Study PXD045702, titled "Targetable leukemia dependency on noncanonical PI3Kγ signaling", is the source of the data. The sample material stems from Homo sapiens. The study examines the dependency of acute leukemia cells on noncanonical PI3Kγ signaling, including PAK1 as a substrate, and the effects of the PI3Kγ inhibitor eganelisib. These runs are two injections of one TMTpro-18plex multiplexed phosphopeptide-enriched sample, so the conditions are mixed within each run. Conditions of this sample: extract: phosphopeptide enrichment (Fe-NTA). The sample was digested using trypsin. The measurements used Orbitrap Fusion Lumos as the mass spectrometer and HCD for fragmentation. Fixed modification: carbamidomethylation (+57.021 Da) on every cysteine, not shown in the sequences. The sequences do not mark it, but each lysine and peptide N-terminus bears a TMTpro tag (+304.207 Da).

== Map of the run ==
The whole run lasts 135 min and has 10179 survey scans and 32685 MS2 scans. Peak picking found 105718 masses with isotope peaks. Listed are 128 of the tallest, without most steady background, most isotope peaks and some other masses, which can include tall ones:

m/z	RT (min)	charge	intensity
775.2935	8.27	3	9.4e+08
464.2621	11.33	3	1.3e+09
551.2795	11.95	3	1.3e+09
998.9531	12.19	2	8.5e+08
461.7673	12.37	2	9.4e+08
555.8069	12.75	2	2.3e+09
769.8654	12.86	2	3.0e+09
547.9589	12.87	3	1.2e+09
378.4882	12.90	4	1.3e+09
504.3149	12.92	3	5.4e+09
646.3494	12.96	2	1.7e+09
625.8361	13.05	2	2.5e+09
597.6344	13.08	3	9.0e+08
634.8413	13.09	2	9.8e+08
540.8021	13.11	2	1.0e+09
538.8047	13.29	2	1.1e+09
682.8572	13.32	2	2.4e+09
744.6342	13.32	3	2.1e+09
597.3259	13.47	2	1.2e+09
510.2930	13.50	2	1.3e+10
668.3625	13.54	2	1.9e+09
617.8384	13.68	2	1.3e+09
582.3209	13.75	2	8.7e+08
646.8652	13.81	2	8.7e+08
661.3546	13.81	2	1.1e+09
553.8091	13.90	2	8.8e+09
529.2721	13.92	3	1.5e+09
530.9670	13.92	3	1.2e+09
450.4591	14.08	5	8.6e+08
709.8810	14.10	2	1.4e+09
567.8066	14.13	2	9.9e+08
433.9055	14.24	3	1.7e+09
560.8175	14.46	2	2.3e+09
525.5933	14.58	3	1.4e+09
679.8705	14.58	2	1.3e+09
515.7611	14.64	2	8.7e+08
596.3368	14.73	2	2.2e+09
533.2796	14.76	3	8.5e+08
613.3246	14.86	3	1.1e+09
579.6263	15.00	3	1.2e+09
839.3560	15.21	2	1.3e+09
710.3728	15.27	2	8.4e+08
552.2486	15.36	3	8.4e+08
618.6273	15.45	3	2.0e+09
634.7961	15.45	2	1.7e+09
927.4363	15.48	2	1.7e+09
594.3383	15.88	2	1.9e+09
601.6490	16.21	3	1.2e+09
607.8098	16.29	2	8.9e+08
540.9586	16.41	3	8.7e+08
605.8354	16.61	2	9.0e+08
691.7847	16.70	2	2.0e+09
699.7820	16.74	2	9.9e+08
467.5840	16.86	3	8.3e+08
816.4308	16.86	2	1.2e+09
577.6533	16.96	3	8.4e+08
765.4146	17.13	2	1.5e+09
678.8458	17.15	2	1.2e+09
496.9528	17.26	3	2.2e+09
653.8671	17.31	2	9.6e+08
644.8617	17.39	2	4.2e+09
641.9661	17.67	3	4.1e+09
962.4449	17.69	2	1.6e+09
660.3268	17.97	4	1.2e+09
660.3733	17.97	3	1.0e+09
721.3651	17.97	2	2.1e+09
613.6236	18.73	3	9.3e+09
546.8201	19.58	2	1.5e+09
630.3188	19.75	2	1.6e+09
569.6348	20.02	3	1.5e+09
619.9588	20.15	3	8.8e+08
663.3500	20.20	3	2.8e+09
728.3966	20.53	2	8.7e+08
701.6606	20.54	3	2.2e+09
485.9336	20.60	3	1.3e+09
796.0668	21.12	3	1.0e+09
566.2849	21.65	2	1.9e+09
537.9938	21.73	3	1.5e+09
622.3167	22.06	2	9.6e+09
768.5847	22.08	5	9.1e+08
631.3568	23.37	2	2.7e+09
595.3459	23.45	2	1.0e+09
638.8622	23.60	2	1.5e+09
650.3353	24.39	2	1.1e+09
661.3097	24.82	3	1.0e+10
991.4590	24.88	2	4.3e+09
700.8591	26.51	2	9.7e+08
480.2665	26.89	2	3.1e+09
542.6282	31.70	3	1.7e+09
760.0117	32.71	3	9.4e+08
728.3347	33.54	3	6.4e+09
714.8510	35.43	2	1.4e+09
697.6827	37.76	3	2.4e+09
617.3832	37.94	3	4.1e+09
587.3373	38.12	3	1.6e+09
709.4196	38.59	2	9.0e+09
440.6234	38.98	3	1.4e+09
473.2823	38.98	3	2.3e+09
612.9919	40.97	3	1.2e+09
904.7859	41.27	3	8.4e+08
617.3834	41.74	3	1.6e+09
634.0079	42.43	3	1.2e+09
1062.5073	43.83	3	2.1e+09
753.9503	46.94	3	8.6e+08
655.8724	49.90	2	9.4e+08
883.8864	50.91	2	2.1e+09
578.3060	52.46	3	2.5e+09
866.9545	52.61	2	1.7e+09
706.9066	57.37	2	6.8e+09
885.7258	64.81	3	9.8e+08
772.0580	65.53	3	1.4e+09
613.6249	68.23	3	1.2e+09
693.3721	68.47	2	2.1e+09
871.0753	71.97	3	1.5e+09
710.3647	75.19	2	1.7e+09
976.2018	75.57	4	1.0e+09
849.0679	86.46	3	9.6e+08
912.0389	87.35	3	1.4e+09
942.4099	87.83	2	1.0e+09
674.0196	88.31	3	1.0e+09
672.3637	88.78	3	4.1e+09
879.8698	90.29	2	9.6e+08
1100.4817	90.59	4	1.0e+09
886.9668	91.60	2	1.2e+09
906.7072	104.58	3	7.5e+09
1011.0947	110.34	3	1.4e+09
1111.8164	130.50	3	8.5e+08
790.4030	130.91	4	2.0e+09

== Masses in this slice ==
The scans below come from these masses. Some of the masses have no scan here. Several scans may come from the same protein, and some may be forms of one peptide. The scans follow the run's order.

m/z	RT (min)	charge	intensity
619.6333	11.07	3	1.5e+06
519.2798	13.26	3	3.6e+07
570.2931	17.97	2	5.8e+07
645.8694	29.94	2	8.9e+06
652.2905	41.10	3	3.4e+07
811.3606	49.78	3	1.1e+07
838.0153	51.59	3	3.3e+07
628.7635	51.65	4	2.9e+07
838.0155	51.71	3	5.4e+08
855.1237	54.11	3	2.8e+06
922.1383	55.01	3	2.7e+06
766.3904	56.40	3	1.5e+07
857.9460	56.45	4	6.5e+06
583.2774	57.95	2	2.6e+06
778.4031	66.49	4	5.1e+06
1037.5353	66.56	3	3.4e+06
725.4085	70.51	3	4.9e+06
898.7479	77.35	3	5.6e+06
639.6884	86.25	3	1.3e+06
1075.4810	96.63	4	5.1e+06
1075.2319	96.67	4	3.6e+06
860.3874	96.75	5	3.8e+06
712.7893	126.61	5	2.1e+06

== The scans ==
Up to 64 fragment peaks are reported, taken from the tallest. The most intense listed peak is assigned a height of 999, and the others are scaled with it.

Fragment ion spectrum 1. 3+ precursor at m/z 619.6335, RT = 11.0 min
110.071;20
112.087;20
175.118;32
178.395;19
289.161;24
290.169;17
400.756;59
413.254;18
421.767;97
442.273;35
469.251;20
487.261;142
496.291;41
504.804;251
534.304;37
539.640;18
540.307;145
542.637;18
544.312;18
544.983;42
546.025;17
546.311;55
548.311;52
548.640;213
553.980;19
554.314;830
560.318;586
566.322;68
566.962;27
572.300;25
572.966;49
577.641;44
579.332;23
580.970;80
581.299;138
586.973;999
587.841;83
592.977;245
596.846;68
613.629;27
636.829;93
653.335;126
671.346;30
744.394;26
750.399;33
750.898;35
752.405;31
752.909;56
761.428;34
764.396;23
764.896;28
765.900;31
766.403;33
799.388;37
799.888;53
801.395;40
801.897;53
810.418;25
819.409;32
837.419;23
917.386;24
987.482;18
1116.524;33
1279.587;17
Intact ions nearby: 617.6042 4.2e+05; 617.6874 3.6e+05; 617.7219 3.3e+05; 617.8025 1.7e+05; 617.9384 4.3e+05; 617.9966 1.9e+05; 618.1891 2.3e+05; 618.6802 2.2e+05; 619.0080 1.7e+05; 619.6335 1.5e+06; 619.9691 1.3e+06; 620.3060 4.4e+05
Candidate sequences:
#1 GRPARPS(ph)PS(ph)PTGGR - very likely
Annotation:
mz,ion
112.087,imm(R-NH3)
175.118,y1
289.161,y3
413.254,b5-NH3++
421.767,b5++
469.251,y5-H2O
487.261,y5
504.804,b7-H3PO4++
586.973,parent-H3PO4+++
613.629,parent-H2O+++
636.829,b9-H3PO4++
653.335,y7-H3PO4
764.396,b12-H3PO4++
764.896,b12-H3PO4++ 13C
917.386,y9-H3PO4

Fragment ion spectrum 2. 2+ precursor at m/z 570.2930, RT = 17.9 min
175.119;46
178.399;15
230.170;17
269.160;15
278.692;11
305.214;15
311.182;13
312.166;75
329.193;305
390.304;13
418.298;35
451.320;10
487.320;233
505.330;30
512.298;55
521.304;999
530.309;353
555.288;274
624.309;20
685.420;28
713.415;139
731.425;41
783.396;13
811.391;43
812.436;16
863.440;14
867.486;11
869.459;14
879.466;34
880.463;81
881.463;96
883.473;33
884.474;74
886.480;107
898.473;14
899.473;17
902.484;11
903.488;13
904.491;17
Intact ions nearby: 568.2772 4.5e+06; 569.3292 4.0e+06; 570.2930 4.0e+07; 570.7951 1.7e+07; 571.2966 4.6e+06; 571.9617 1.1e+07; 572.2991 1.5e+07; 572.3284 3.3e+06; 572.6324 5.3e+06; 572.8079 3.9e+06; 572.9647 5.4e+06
Candidate sequences:
#1 LS(ph)PEPGR - near certain
Annotation:
mz,ion
175.119,y1
305.214,cleaved tag
311.182,y3-H2O
312.166,y3-NH3
329.193,y3
390.304,a1
418.298,b1
487.320,b2-H3PO4
521.304,parent-H3PO4++
555.288,y5
624.309,y6-H3PO4
713.415,b4-H3PO4
783.396,a4
811.391,b4
867.486,b6-H3PO4

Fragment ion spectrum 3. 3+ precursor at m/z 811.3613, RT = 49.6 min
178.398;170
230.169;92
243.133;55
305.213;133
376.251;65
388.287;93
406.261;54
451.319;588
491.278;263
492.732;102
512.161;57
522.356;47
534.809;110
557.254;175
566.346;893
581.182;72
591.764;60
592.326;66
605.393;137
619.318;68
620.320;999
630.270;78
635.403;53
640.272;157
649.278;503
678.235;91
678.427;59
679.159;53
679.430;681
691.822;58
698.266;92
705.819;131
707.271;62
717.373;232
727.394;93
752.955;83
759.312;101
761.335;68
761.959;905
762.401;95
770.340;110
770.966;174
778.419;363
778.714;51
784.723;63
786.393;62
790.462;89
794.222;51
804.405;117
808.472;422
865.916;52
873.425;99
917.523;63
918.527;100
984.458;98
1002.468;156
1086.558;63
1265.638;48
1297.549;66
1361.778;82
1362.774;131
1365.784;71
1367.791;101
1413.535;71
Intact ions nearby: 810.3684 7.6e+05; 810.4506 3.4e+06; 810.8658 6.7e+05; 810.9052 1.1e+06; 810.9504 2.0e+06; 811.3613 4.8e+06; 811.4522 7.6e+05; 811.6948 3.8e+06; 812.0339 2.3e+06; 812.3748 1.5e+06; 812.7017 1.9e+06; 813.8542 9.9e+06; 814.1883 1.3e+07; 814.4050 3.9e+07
Candidate sequences:
#1 ADEPSS(ph)EES(ph)DLEIDK - very likely
#2 ADEPS(ph)SEES(ph)DLEIDK - long shot
The doubt is over which residue is modified.
Annotation, taking the likeliest candidate:
mz,ion
243.133,int LE
305.213,cleaved tag
376.251,b1
451.319,y1
491.278,b2
566.346,y2
592.326,a3
620.320,b3
679.430,y3
717.373,b4
786.393,b5-H2O
790.462,y4-H2O
804.405,b5
808.472,y4
873.425,b6-H3PO4
1002.468,b7-H3PO4
1413.535,b10-H3PO4

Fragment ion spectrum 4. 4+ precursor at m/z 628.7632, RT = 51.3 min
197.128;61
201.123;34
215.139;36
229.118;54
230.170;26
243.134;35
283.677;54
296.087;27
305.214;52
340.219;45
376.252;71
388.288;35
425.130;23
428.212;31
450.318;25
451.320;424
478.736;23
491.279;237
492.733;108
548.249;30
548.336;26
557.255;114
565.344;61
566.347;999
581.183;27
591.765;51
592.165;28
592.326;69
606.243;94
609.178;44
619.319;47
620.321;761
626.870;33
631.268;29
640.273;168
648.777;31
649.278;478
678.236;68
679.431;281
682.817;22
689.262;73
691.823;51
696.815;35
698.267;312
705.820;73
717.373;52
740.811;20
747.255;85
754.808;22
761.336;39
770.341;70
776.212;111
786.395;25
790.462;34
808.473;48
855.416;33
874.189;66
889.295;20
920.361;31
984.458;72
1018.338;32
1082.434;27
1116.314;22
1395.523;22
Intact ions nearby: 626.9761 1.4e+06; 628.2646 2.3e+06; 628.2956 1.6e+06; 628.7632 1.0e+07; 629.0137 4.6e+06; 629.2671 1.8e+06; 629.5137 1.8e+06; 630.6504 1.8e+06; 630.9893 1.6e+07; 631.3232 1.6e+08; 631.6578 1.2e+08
Compared with scan 3, this peptide measures about 79.96 Da heavier. Shared peaks include scan 3's b1, b2, b3, b4, y1, y2, y3 and y4.
Candidate sequences:
#1 ADEPS(ph)S(ph)EES(ph)DLEIDK - near certain
Annotation:
mz,ion
201.123,int DL-CO
215.139,int LE-CO
229.118,int DL
243.134,int LE
283.677,y2++
305.214,cleaved tag
340.219,y3++
376.252,b1
451.320,y1
491.279,b2
548.336,y2-H2O
566.347,y2
592.326,a3
620.321,b3
679.431,y3
717.373,b4
786.395,b5-H3PO4
790.462,y4-H2O
808.473,y4
1082.434,b7-H3PO4

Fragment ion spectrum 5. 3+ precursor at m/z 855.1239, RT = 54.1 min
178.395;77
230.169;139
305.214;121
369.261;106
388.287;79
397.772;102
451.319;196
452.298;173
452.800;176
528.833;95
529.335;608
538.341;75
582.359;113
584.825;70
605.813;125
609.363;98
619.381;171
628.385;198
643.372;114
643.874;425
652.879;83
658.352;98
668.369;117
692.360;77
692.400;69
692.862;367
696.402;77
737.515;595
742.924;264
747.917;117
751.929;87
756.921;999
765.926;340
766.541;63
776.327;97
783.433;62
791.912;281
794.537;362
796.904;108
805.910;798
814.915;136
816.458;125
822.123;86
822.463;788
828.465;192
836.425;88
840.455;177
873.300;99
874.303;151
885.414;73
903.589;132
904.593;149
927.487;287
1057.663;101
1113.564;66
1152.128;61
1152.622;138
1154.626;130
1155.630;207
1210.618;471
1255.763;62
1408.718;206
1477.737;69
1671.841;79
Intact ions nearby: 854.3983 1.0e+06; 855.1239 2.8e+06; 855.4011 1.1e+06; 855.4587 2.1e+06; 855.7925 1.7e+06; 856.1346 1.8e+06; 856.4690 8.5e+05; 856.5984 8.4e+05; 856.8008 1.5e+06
Candidate sequences:
#1 GKPPS(ph)PTPWSGSNMK - very likely
Annotation:
mz,ion
305.214,cleaved tag
397.772,b2++
451.319,y1
529.335,b5-H3PO4++
582.359,y2
605.813,y8++
628.385,b7-H3PO4++
668.369,b7-H2O++
696.402,y3
766.541,a2
783.433,y4
794.537,b2
822.463,parent-H3PO4+++
836.425,y13-H3PO4++
840.455,y5
885.414,y13++
927.487,y6
1057.663,b5-H3PO4
1113.564,y7
1155.630,b5
1210.618,y8
1255.763,b7-H3PO4
1408.718,y10
1477.737,y11-H3PO4
1671.841,y13-H3PO4

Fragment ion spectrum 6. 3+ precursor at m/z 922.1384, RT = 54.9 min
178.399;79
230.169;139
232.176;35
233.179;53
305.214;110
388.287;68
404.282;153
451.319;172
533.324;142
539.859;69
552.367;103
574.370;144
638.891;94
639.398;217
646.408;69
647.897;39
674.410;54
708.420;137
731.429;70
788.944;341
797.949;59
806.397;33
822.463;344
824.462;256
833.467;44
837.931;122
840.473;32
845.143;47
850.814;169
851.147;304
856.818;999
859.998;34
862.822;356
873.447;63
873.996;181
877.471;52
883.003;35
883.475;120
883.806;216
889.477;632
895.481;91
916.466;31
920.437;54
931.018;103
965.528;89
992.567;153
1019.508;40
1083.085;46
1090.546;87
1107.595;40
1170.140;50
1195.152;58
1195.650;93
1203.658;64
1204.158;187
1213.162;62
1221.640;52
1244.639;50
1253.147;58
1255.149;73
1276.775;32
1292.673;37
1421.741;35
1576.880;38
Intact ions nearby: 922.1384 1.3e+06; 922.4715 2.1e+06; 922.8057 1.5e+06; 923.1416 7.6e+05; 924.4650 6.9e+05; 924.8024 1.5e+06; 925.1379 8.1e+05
Candidate sequences:
#1 VELKS(ph)EANDAVNS(ph)STK - very likely
#2 VELKS(ph)EANDAVNSS(ph)TK - long shot
The doubt is over which residue is modified.
Annotation, taking the likeliest candidate:
mz,ion
305.214,cleaved tag
404.282,b1
451.319,y1
533.324,b2
539.859,b4++
552.367,y2
574.370,b5-H3PO4++
638.891,b6-H3PO4++
639.398,y3
646.408,b3
674.410,b7-H3PO4++
708.420,y4-H3PO4
731.429,b8-H3PO4++
788.944,b9-H3PO4++
806.397,y4
822.463,y5-H3PO4
824.462,b10-H3PO4++
837.931,b9++
873.447,b10++
873.996,b11-H3PO4++
889.477,parent-H3PO4+++
916.466,parent-NH3+++
920.437,y5
931.018,b12-H3PO4++
992.567,y7-H3PO4
1019.508,y6
1090.546,y7
1107.595,y8-H3PO4
1221.640,y9-H3PO4
1276.775,b6-H3PO4
1292.673,y10-H3PO4
1576.880,b9-H3PO4

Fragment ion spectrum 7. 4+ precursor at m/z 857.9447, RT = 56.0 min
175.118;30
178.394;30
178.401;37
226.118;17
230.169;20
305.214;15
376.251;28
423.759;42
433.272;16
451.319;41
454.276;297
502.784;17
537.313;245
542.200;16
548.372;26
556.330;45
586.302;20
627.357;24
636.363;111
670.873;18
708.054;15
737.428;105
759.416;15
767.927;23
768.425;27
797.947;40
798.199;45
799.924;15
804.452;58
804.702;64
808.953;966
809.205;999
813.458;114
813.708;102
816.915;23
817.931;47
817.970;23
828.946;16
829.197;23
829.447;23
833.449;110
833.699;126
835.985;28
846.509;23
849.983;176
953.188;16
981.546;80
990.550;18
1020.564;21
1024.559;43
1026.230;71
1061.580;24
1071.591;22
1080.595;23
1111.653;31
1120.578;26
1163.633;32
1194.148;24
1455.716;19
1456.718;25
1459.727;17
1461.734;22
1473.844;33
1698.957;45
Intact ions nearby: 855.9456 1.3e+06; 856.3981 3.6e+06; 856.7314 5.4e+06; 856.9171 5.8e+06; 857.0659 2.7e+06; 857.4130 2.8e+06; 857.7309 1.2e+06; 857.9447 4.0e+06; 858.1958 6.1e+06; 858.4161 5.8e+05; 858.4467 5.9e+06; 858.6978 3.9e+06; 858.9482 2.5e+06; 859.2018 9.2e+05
Candidate sequences:
#1 AATAARPPAPPPAPQPPS(ph)PTPS(ph)PPRPTLAR - very likely
#2 AATAARPPAPPPAPQPPSPT(ph)PS(ph)PPRPTLAR - long shot
The doubt is over which residue is modified.
Annotation, taking the likeliest candidate:
mz,ion
175.118,y1
305.214,cleaved tag
376.251,b1
423.759,b6++
454.276,y8++
537.313,y10-H3PO4++
556.330,b9++
586.302,y10++
636.363,y12-H3PO4++
737.428,b13++
816.915,y15-H3PO4++
833.449,parent-H3PO4++++
833.699,parent-H3PO4++++ 13C
846.509,b6
849.983,b15++
981.546,b18-H3PO4++
1080.595,b20-H3PO4++
1111.653,b9
1120.578,b20-H2O++
1473.844,b13
1698.957,b15

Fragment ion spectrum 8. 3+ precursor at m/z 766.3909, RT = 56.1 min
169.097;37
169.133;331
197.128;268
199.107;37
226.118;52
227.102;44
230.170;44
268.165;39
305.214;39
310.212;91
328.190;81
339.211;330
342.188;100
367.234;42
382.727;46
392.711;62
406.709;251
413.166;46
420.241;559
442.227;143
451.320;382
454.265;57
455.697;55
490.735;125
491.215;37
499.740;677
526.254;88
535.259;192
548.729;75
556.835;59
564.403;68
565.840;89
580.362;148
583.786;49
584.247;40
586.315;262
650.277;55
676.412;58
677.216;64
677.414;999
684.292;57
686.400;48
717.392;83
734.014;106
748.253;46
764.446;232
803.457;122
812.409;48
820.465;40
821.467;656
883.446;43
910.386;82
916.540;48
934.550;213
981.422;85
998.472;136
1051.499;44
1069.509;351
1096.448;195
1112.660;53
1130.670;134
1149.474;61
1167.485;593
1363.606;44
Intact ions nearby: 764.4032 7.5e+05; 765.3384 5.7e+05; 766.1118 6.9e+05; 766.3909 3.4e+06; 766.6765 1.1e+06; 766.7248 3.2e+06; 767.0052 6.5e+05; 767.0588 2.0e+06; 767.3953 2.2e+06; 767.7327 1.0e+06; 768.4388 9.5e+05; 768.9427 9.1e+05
Candidate sequences:
#1 DPS(ph)PEADAPVLGSPEK - near certain
Annotation:
mz,ion
169.097,int AP
169.133,int PV-CO
197.128,int PV
199.107,int PE-CO
227.102,int PE
268.165,int APV
305.214,cleaved tag
310.212,int PVL
339.211,y3++
367.234,int PVLG
382.727,y4++
413.166,int PEAD
420.241,b1
451.320,y1
454.265,int PVLGS
556.835,y8-H2O++
565.840,y8++
580.362,y2
586.315,b3-H3PO4
677.216,int PS(ph)PEAD
677.414,y3
684.292,b3
764.446,y4
803.457,y5-H2O
812.409,b5-H3PO4
821.467,y5
883.446,b6-H3PO4
910.386,b5
916.540,y6-H2O
934.550,y6
981.422,b6
998.472,b7-H3PO4
1069.509,b8-H3PO4
1096.448,b7
1112.660,y8-H2O
1130.670,y8
1149.474,b8-H2O
1167.485,b8
1363.606,b10

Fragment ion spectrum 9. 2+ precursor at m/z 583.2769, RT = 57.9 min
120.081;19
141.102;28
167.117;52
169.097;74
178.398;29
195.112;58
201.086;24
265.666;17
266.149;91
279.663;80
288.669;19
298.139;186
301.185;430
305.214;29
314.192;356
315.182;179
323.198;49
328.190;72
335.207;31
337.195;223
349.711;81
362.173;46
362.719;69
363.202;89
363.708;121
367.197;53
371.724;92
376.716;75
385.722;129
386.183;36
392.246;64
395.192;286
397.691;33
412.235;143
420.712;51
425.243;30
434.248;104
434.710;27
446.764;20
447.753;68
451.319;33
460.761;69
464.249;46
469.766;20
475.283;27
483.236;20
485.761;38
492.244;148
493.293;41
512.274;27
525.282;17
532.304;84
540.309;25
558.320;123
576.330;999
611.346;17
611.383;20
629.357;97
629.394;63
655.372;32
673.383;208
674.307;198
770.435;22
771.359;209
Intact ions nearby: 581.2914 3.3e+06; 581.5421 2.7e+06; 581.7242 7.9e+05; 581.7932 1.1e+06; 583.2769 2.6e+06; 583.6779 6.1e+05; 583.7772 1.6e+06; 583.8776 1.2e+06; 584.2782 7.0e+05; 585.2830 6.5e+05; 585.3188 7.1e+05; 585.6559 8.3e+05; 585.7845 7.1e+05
Candidate sequences: none found

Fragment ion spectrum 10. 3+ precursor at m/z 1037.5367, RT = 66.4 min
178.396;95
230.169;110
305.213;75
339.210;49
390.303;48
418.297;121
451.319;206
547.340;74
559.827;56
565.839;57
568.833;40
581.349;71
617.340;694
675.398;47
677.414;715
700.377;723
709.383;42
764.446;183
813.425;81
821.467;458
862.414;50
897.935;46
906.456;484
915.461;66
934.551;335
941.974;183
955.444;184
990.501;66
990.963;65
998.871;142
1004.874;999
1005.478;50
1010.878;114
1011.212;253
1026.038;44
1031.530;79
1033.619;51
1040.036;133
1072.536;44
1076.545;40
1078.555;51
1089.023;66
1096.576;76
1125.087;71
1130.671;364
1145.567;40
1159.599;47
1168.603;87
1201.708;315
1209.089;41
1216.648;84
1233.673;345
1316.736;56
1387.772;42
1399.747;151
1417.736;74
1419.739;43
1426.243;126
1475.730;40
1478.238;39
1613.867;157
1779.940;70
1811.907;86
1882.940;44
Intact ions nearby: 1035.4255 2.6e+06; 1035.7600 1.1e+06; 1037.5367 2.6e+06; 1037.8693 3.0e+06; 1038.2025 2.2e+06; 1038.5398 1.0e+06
Relative to scan 8, this peptide measures about 813.44 Da heavier. Shared peaks include that scan's y1, y3, y3++, y4, y5, y6, y8 and y8++. Moved by the same mass: scan 8's b1 to 1233.673 (b8 here).
Candidate sequences:
#1 LEQTSVRDPS(ph)PEADAPVLGSPEK - near certain
Annotation:
mz,ion
305.213,cleaved tag
339.210,y3++
390.303,a1
418.297,b1
451.319,y1
547.340,b2
559.827,b7++
565.839,y8++
617.340,b8++
675.398,b3
677.414,y3
700.377,b10-H3PO4++
764.446,y4
813.425,b12-H3PO4++
821.467,y5
862.414,b12++
897.935,b13++
906.456,b14-H3PO4++
934.551,y6
941.974,b15-H3PO4++
955.444,b14++
990.501,b16-H3PO4++
990.963,b15++
1004.874,parent-H3PO4+++
1026.038,y17-H3PO4++
1031.530,parent-H2O+++
1033.619,y7
1040.036,b17-H3PO4++
1089.023,b17++
1096.576,b18-H3PO4++
1125.087,b19-H3PO4++
1130.671,y8
1145.567,b18++
1168.603,b20-H3PO4++
1201.708,y9
1209.089,b20-NH3++
1216.648,b8-NH3
1233.673,b8
1316.736,y10
1387.772,y11
1399.747,b10-H3PO4
1613.867,y13
1779.940,y15-H3PO4
1811.907,b14-H3PO4
1882.940,b15-H3PO4

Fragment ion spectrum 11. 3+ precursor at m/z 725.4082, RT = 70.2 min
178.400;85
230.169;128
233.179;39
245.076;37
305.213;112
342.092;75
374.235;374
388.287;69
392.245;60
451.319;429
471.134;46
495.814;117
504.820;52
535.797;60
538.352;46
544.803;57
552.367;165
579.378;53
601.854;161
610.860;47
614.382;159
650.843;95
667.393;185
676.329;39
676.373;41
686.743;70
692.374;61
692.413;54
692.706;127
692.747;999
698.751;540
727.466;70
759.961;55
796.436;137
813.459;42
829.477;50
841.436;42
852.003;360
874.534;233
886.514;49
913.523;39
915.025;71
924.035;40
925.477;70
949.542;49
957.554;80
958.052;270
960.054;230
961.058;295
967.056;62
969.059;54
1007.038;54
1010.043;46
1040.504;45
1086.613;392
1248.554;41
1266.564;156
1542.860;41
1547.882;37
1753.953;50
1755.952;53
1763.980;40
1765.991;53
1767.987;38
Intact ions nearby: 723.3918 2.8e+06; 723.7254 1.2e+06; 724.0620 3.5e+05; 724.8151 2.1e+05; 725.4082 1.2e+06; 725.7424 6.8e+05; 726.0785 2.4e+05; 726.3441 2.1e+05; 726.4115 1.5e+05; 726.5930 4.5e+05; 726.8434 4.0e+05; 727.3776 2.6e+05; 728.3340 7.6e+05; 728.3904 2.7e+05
Candidate sequences:
#1 S(ph)PSKPDFLYK - very likely
Annotation:
mz,ion
305.213,cleaved tag
451.319,y1
495.814,b4-H3PO4++
535.797,b4-H2O++
544.803,b4++
601.854,b6-H3PO4++
614.382,y2
650.843,b6++
692.747,parent-H3PO4+++
727.466,y3
759.961,y7++
813.459,b9-H3PO4++
829.477,int PSKPD
852.003,y9++
874.534,y4
1086.613,y6

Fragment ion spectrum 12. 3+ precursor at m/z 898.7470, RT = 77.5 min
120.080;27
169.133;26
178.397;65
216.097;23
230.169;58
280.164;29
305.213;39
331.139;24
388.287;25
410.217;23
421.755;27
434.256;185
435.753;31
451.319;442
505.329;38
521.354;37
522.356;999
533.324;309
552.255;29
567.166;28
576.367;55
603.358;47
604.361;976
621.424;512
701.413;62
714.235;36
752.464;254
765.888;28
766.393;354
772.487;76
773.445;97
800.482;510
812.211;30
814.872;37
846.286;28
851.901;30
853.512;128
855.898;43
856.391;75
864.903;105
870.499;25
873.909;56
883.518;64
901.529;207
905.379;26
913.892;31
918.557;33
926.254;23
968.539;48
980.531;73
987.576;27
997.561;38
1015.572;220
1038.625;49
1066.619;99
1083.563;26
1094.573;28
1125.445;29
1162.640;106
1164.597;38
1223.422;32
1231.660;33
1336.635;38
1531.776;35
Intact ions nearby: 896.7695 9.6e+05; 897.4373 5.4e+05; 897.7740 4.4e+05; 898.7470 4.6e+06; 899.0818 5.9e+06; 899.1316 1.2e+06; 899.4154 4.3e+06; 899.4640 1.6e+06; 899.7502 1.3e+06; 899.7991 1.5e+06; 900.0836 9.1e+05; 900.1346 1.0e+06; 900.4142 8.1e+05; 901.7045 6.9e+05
Candidate sequences:
#1 EVAPVTNFS(ph)DS(ph)DDTMVAK - near certain
Annotation:
mz,ion
120.080,imm(F)
216.097,int TN
305.213,cleaved tag
434.256,b1
451.319,y1
505.329,a2
522.356,y2
533.324,b2
576.367,a3
604.361,b3
621.424,y3
701.413,b4
752.464,y4
772.487,a5
800.482,b5
853.512,y5
883.518,b6-H2O
901.529,b6
968.539,y6
987.576,a7
997.561,b7-H2O
1015.572,b7
1083.563,y7
1162.640,b8
1231.660,b9-H3PO4

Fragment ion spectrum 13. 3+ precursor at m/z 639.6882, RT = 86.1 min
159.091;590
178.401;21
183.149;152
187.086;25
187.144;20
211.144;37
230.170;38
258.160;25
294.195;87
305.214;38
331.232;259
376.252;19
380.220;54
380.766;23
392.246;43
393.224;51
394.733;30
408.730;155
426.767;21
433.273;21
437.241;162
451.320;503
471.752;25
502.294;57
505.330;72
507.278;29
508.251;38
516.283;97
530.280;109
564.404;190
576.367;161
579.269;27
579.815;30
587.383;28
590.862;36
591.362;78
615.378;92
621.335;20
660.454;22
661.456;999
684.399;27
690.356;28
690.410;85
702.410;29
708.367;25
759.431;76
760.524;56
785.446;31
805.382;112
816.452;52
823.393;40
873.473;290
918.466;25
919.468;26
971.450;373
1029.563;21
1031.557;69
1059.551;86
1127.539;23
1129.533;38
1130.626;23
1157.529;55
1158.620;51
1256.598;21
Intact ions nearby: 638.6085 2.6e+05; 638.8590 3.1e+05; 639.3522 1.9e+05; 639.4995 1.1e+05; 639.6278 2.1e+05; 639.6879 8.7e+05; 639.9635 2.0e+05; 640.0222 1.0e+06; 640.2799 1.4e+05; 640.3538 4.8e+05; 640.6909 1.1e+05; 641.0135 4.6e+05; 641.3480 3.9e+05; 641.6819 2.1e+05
Candidate sequences:
#1 SLANS(ph)GGWVPIK - near certain
Annotation:
mz,ion
159.091,imm(W)
183.149,int PI-CO
211.144,int PI
305.214,cleaved tag
331.232,y3++
380.766,y4++
392.246,b1
451.320,y1
505.330,b2
564.404,y2
576.367,b3
661.456,y3
690.410,b4
759.431,b5-H3PO4
760.524,y4
816.452,b6-H3PO4
873.473,b7-H3PO4
971.450,b7
1059.551,b8-H3PO4
1129.533,a8
1157.529,b8
1158.620,b9-H3PO4
1256.598,b9

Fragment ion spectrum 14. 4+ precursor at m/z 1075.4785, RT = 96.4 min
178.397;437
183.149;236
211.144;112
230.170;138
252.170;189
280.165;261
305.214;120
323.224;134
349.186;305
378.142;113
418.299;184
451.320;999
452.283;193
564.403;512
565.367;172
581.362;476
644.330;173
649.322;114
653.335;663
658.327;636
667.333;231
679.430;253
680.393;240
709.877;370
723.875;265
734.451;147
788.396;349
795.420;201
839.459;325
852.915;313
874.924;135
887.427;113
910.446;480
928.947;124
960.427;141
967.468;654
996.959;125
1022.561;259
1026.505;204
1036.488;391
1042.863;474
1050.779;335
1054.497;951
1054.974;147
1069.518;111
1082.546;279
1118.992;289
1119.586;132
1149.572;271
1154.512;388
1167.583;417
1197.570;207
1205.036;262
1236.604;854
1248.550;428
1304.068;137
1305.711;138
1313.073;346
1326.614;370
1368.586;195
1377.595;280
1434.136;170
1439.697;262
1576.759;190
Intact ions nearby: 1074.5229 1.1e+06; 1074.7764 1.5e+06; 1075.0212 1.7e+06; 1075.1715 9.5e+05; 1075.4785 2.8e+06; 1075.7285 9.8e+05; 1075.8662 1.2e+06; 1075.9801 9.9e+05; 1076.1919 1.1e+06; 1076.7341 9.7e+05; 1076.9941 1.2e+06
Candidate sequences:
#1 FLDDDGSIS(ph)PIEESTAEDEDATHLEDNECDIK with an M+1 precursor - near certain
Annotation:
mz,ion
183.149,int PI-CO
211.144,int PI
305.214,cleaved tag
378.142,int IS(ph)P
451.320,y1
452.283,b1
564.403,y2
565.367,b2
679.430,y3
680.393,b3
795.420,b4
839.459,y4
874.924,y12++
910.446,b5
967.468,b6
996.959,y14++
1026.505,a7
1036.488,b7-H2O
1054.497,b7
1082.546,y6
1118.992,y16++
1149.572,b8-H2O
1154.512,y17++
1167.583,b8
1197.570,y7
1205.036,y18++
1236.604,b9-H3PO4
1248.550,y19++
1304.068,y20-H2O++
1313.073,y20++
1326.614,y8
1368.586,y21-H2O++
1377.595,y21++
1434.136,y22++
1439.697,y9
1576.759,y10

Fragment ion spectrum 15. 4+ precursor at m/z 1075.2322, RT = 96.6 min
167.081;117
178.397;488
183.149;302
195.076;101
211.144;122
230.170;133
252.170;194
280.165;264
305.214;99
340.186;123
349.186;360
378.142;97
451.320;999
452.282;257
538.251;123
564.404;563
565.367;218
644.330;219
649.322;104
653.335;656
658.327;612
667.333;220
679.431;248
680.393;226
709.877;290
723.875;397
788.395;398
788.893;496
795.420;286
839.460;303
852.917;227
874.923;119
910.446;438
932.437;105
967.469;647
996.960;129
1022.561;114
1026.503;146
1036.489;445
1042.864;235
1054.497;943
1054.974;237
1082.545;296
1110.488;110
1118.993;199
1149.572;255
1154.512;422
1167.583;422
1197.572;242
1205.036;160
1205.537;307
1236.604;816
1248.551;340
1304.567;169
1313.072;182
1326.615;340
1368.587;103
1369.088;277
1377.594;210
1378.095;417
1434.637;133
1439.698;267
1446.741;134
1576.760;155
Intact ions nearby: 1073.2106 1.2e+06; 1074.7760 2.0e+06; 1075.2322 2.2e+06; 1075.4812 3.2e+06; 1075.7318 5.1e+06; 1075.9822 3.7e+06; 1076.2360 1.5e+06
Candidate sequences:
#1 FLDDDGSIS(ph)PIEESTAEDEDATHLEDNECDIK - near certain
Annotation:
mz,ion
183.149,int PI-CO
211.144,int PI
305.214,cleaved tag
340.186,int PIE
378.142,int IS(ph)P
451.320,y1
452.282,b1
564.404,y2
565.367,b2
679.431,y3
680.393,b3
795.420,b4
839.460,y4
874.923,y12++
910.446,b5
932.437,y13++
967.469,b6
996.960,y14++
1026.503,a7
1036.489,b7-H2O
1054.497,b7
1082.545,y6
1110.488,y16-NH3++
1118.993,y16++
1149.572,b8-H2O
1154.512,y17++
1167.583,b8
1197.572,y7
1205.036,y18++
1205.537,y18++ 13C
1236.604,b9-H3PO4
1248.551,y19++
1304.567,y20-NH3++
1313.072,y20++
1326.615,y8
1368.587,y21-H2O++
1369.088,y21-NH3++
1377.594,y21++
1378.095,y21++ 13C
1439.698,y9
1446.741,b11-H3PO4
1576.760,y10

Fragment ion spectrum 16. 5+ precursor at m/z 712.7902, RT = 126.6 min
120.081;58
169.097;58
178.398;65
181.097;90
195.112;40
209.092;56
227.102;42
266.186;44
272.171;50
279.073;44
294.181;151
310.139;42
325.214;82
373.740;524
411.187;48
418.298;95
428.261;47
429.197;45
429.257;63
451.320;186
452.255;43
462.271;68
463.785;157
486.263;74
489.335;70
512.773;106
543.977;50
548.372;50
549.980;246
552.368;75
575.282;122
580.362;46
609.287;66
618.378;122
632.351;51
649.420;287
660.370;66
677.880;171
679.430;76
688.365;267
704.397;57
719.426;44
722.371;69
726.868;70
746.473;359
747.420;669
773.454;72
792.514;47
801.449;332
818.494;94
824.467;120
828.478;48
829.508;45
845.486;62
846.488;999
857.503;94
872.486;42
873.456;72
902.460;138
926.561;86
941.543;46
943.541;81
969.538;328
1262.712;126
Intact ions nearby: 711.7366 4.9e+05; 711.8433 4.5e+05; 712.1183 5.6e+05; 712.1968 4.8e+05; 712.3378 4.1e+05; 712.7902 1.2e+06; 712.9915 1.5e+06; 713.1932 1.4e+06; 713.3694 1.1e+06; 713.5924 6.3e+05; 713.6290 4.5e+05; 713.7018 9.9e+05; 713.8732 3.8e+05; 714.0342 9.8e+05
Candidate sequences:
#1 LAEEVPPPPEGLIPAPPVPETTPT(ph)PPTK - near certain
Annotation:
mz,ion
169.097,int PA
195.112,int PP
209.092,int PE-H2O
227.102,int PE
279.073,int PT(ph)
294.181,int VPP
325.214,y3++
373.740,y4++
418.298,b1
429.197,int AEEV
451.320,y1
462.271,int PAPPV
463.785,y6-H3PO4++
489.335,b2
512.773,y6++
552.368,y2
575.282,int PPPPEG
618.378,b3
649.420,y3
677.880,y10-H3PO4++
719.426,a4
726.868,y10++
746.473,y4
747.420,b4
818.494,a5
824.467,y13-H3PO4++
828.478,b5-H2O
829.508,y5-H3PO4
846.488,b5
873.456,y13++
926.561,y6-H3PO4
943.541,b6

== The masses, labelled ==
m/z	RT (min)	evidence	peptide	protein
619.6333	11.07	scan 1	GRPARPS(ph)PS(ph)PTGGR	CCDC61
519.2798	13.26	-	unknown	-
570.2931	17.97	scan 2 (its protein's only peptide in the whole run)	LS(ph)PEPGR	ZNHIT6 (rests on one peptide)
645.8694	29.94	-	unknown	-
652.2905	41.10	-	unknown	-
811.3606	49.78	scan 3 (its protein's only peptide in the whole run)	ADEPSS(ph)EES(ph)DLEIDK (site uncertain)	ST13P4 (or a close relative) (rests on one peptide)
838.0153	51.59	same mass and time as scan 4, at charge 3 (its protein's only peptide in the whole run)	ADEPS(ph)S(ph)EES(ph)DLEIDK	ST13P4 (or a close relative) (rests on one peptide)
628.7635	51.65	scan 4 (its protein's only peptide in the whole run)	ADEPS(ph)S(ph)EES(ph)DLEIDK	ST13P4 (or a close relative) (rests on one peptide)
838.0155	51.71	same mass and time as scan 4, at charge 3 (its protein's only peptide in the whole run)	ADEPS(ph)S(ph)EES(ph)DLEIDK	ST13P4 (or a close relative) (rests on one peptide)
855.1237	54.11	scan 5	GKPPS(ph)PTPWSGSNMK	CCDC61
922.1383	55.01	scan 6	VELKS(ph)EANDAVNS(ph)STK (site uncertain)	CASC3
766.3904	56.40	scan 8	DPS(ph)PEADAPVLGSPEK	CASC3
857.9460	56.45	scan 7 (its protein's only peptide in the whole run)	AATAARPPAPPPAPQPPS(ph)PTPS(ph)PPRPTLAR (site uncertain)	AKT1S1 (rests on one peptide)
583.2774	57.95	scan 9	unknown	-
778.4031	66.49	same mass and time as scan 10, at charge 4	LEQTSVRDPS(ph)PEADAPVLGSPEK	CASC3
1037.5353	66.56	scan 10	LEQTSVRDPS(ph)PEADAPVLGSPEK	CASC3
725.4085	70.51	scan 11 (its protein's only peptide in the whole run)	S(ph)PSKPDFLYK	BTBD7 (rests on one peptide)
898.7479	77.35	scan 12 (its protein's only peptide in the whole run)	EVAPVTNFS(ph)DS(ph)DDTMVAK	GPATCH2L (rests on one peptide)
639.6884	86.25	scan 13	SLANS(ph)GGWVPIK	CCDC61
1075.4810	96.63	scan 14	FLDDDGSIS(ph)PIEESTAEDEDATHLEDNECDIK with an M+1 precursor	TAF1D
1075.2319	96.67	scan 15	FLDDDGSIS(ph)PIEESTAEDEDATHLEDNECDIK	TAF1D
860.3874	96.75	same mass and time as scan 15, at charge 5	FLDDDGSIS(ph)PIEESTAEDEDATHLEDNECDIK	TAF1D
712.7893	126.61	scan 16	LAEEVPPPPEGLIPAPPVPETTPT(ph)PPTK	CASC3

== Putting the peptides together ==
- Scans 1, 5 and 13: 3 peptides of Centrosomal protein CCDC61 (CCDC61, Q9Y6R9). These scans cover residues 328-341, 443-457 and 469-480 of its 512 residues.
- Scans 6, 8, 10 and 16: 4 peptides of Protein CASC3 (CASC3, O15234). These scans cover residues 113-128, 354-376 and 420-447 of its 703 residues.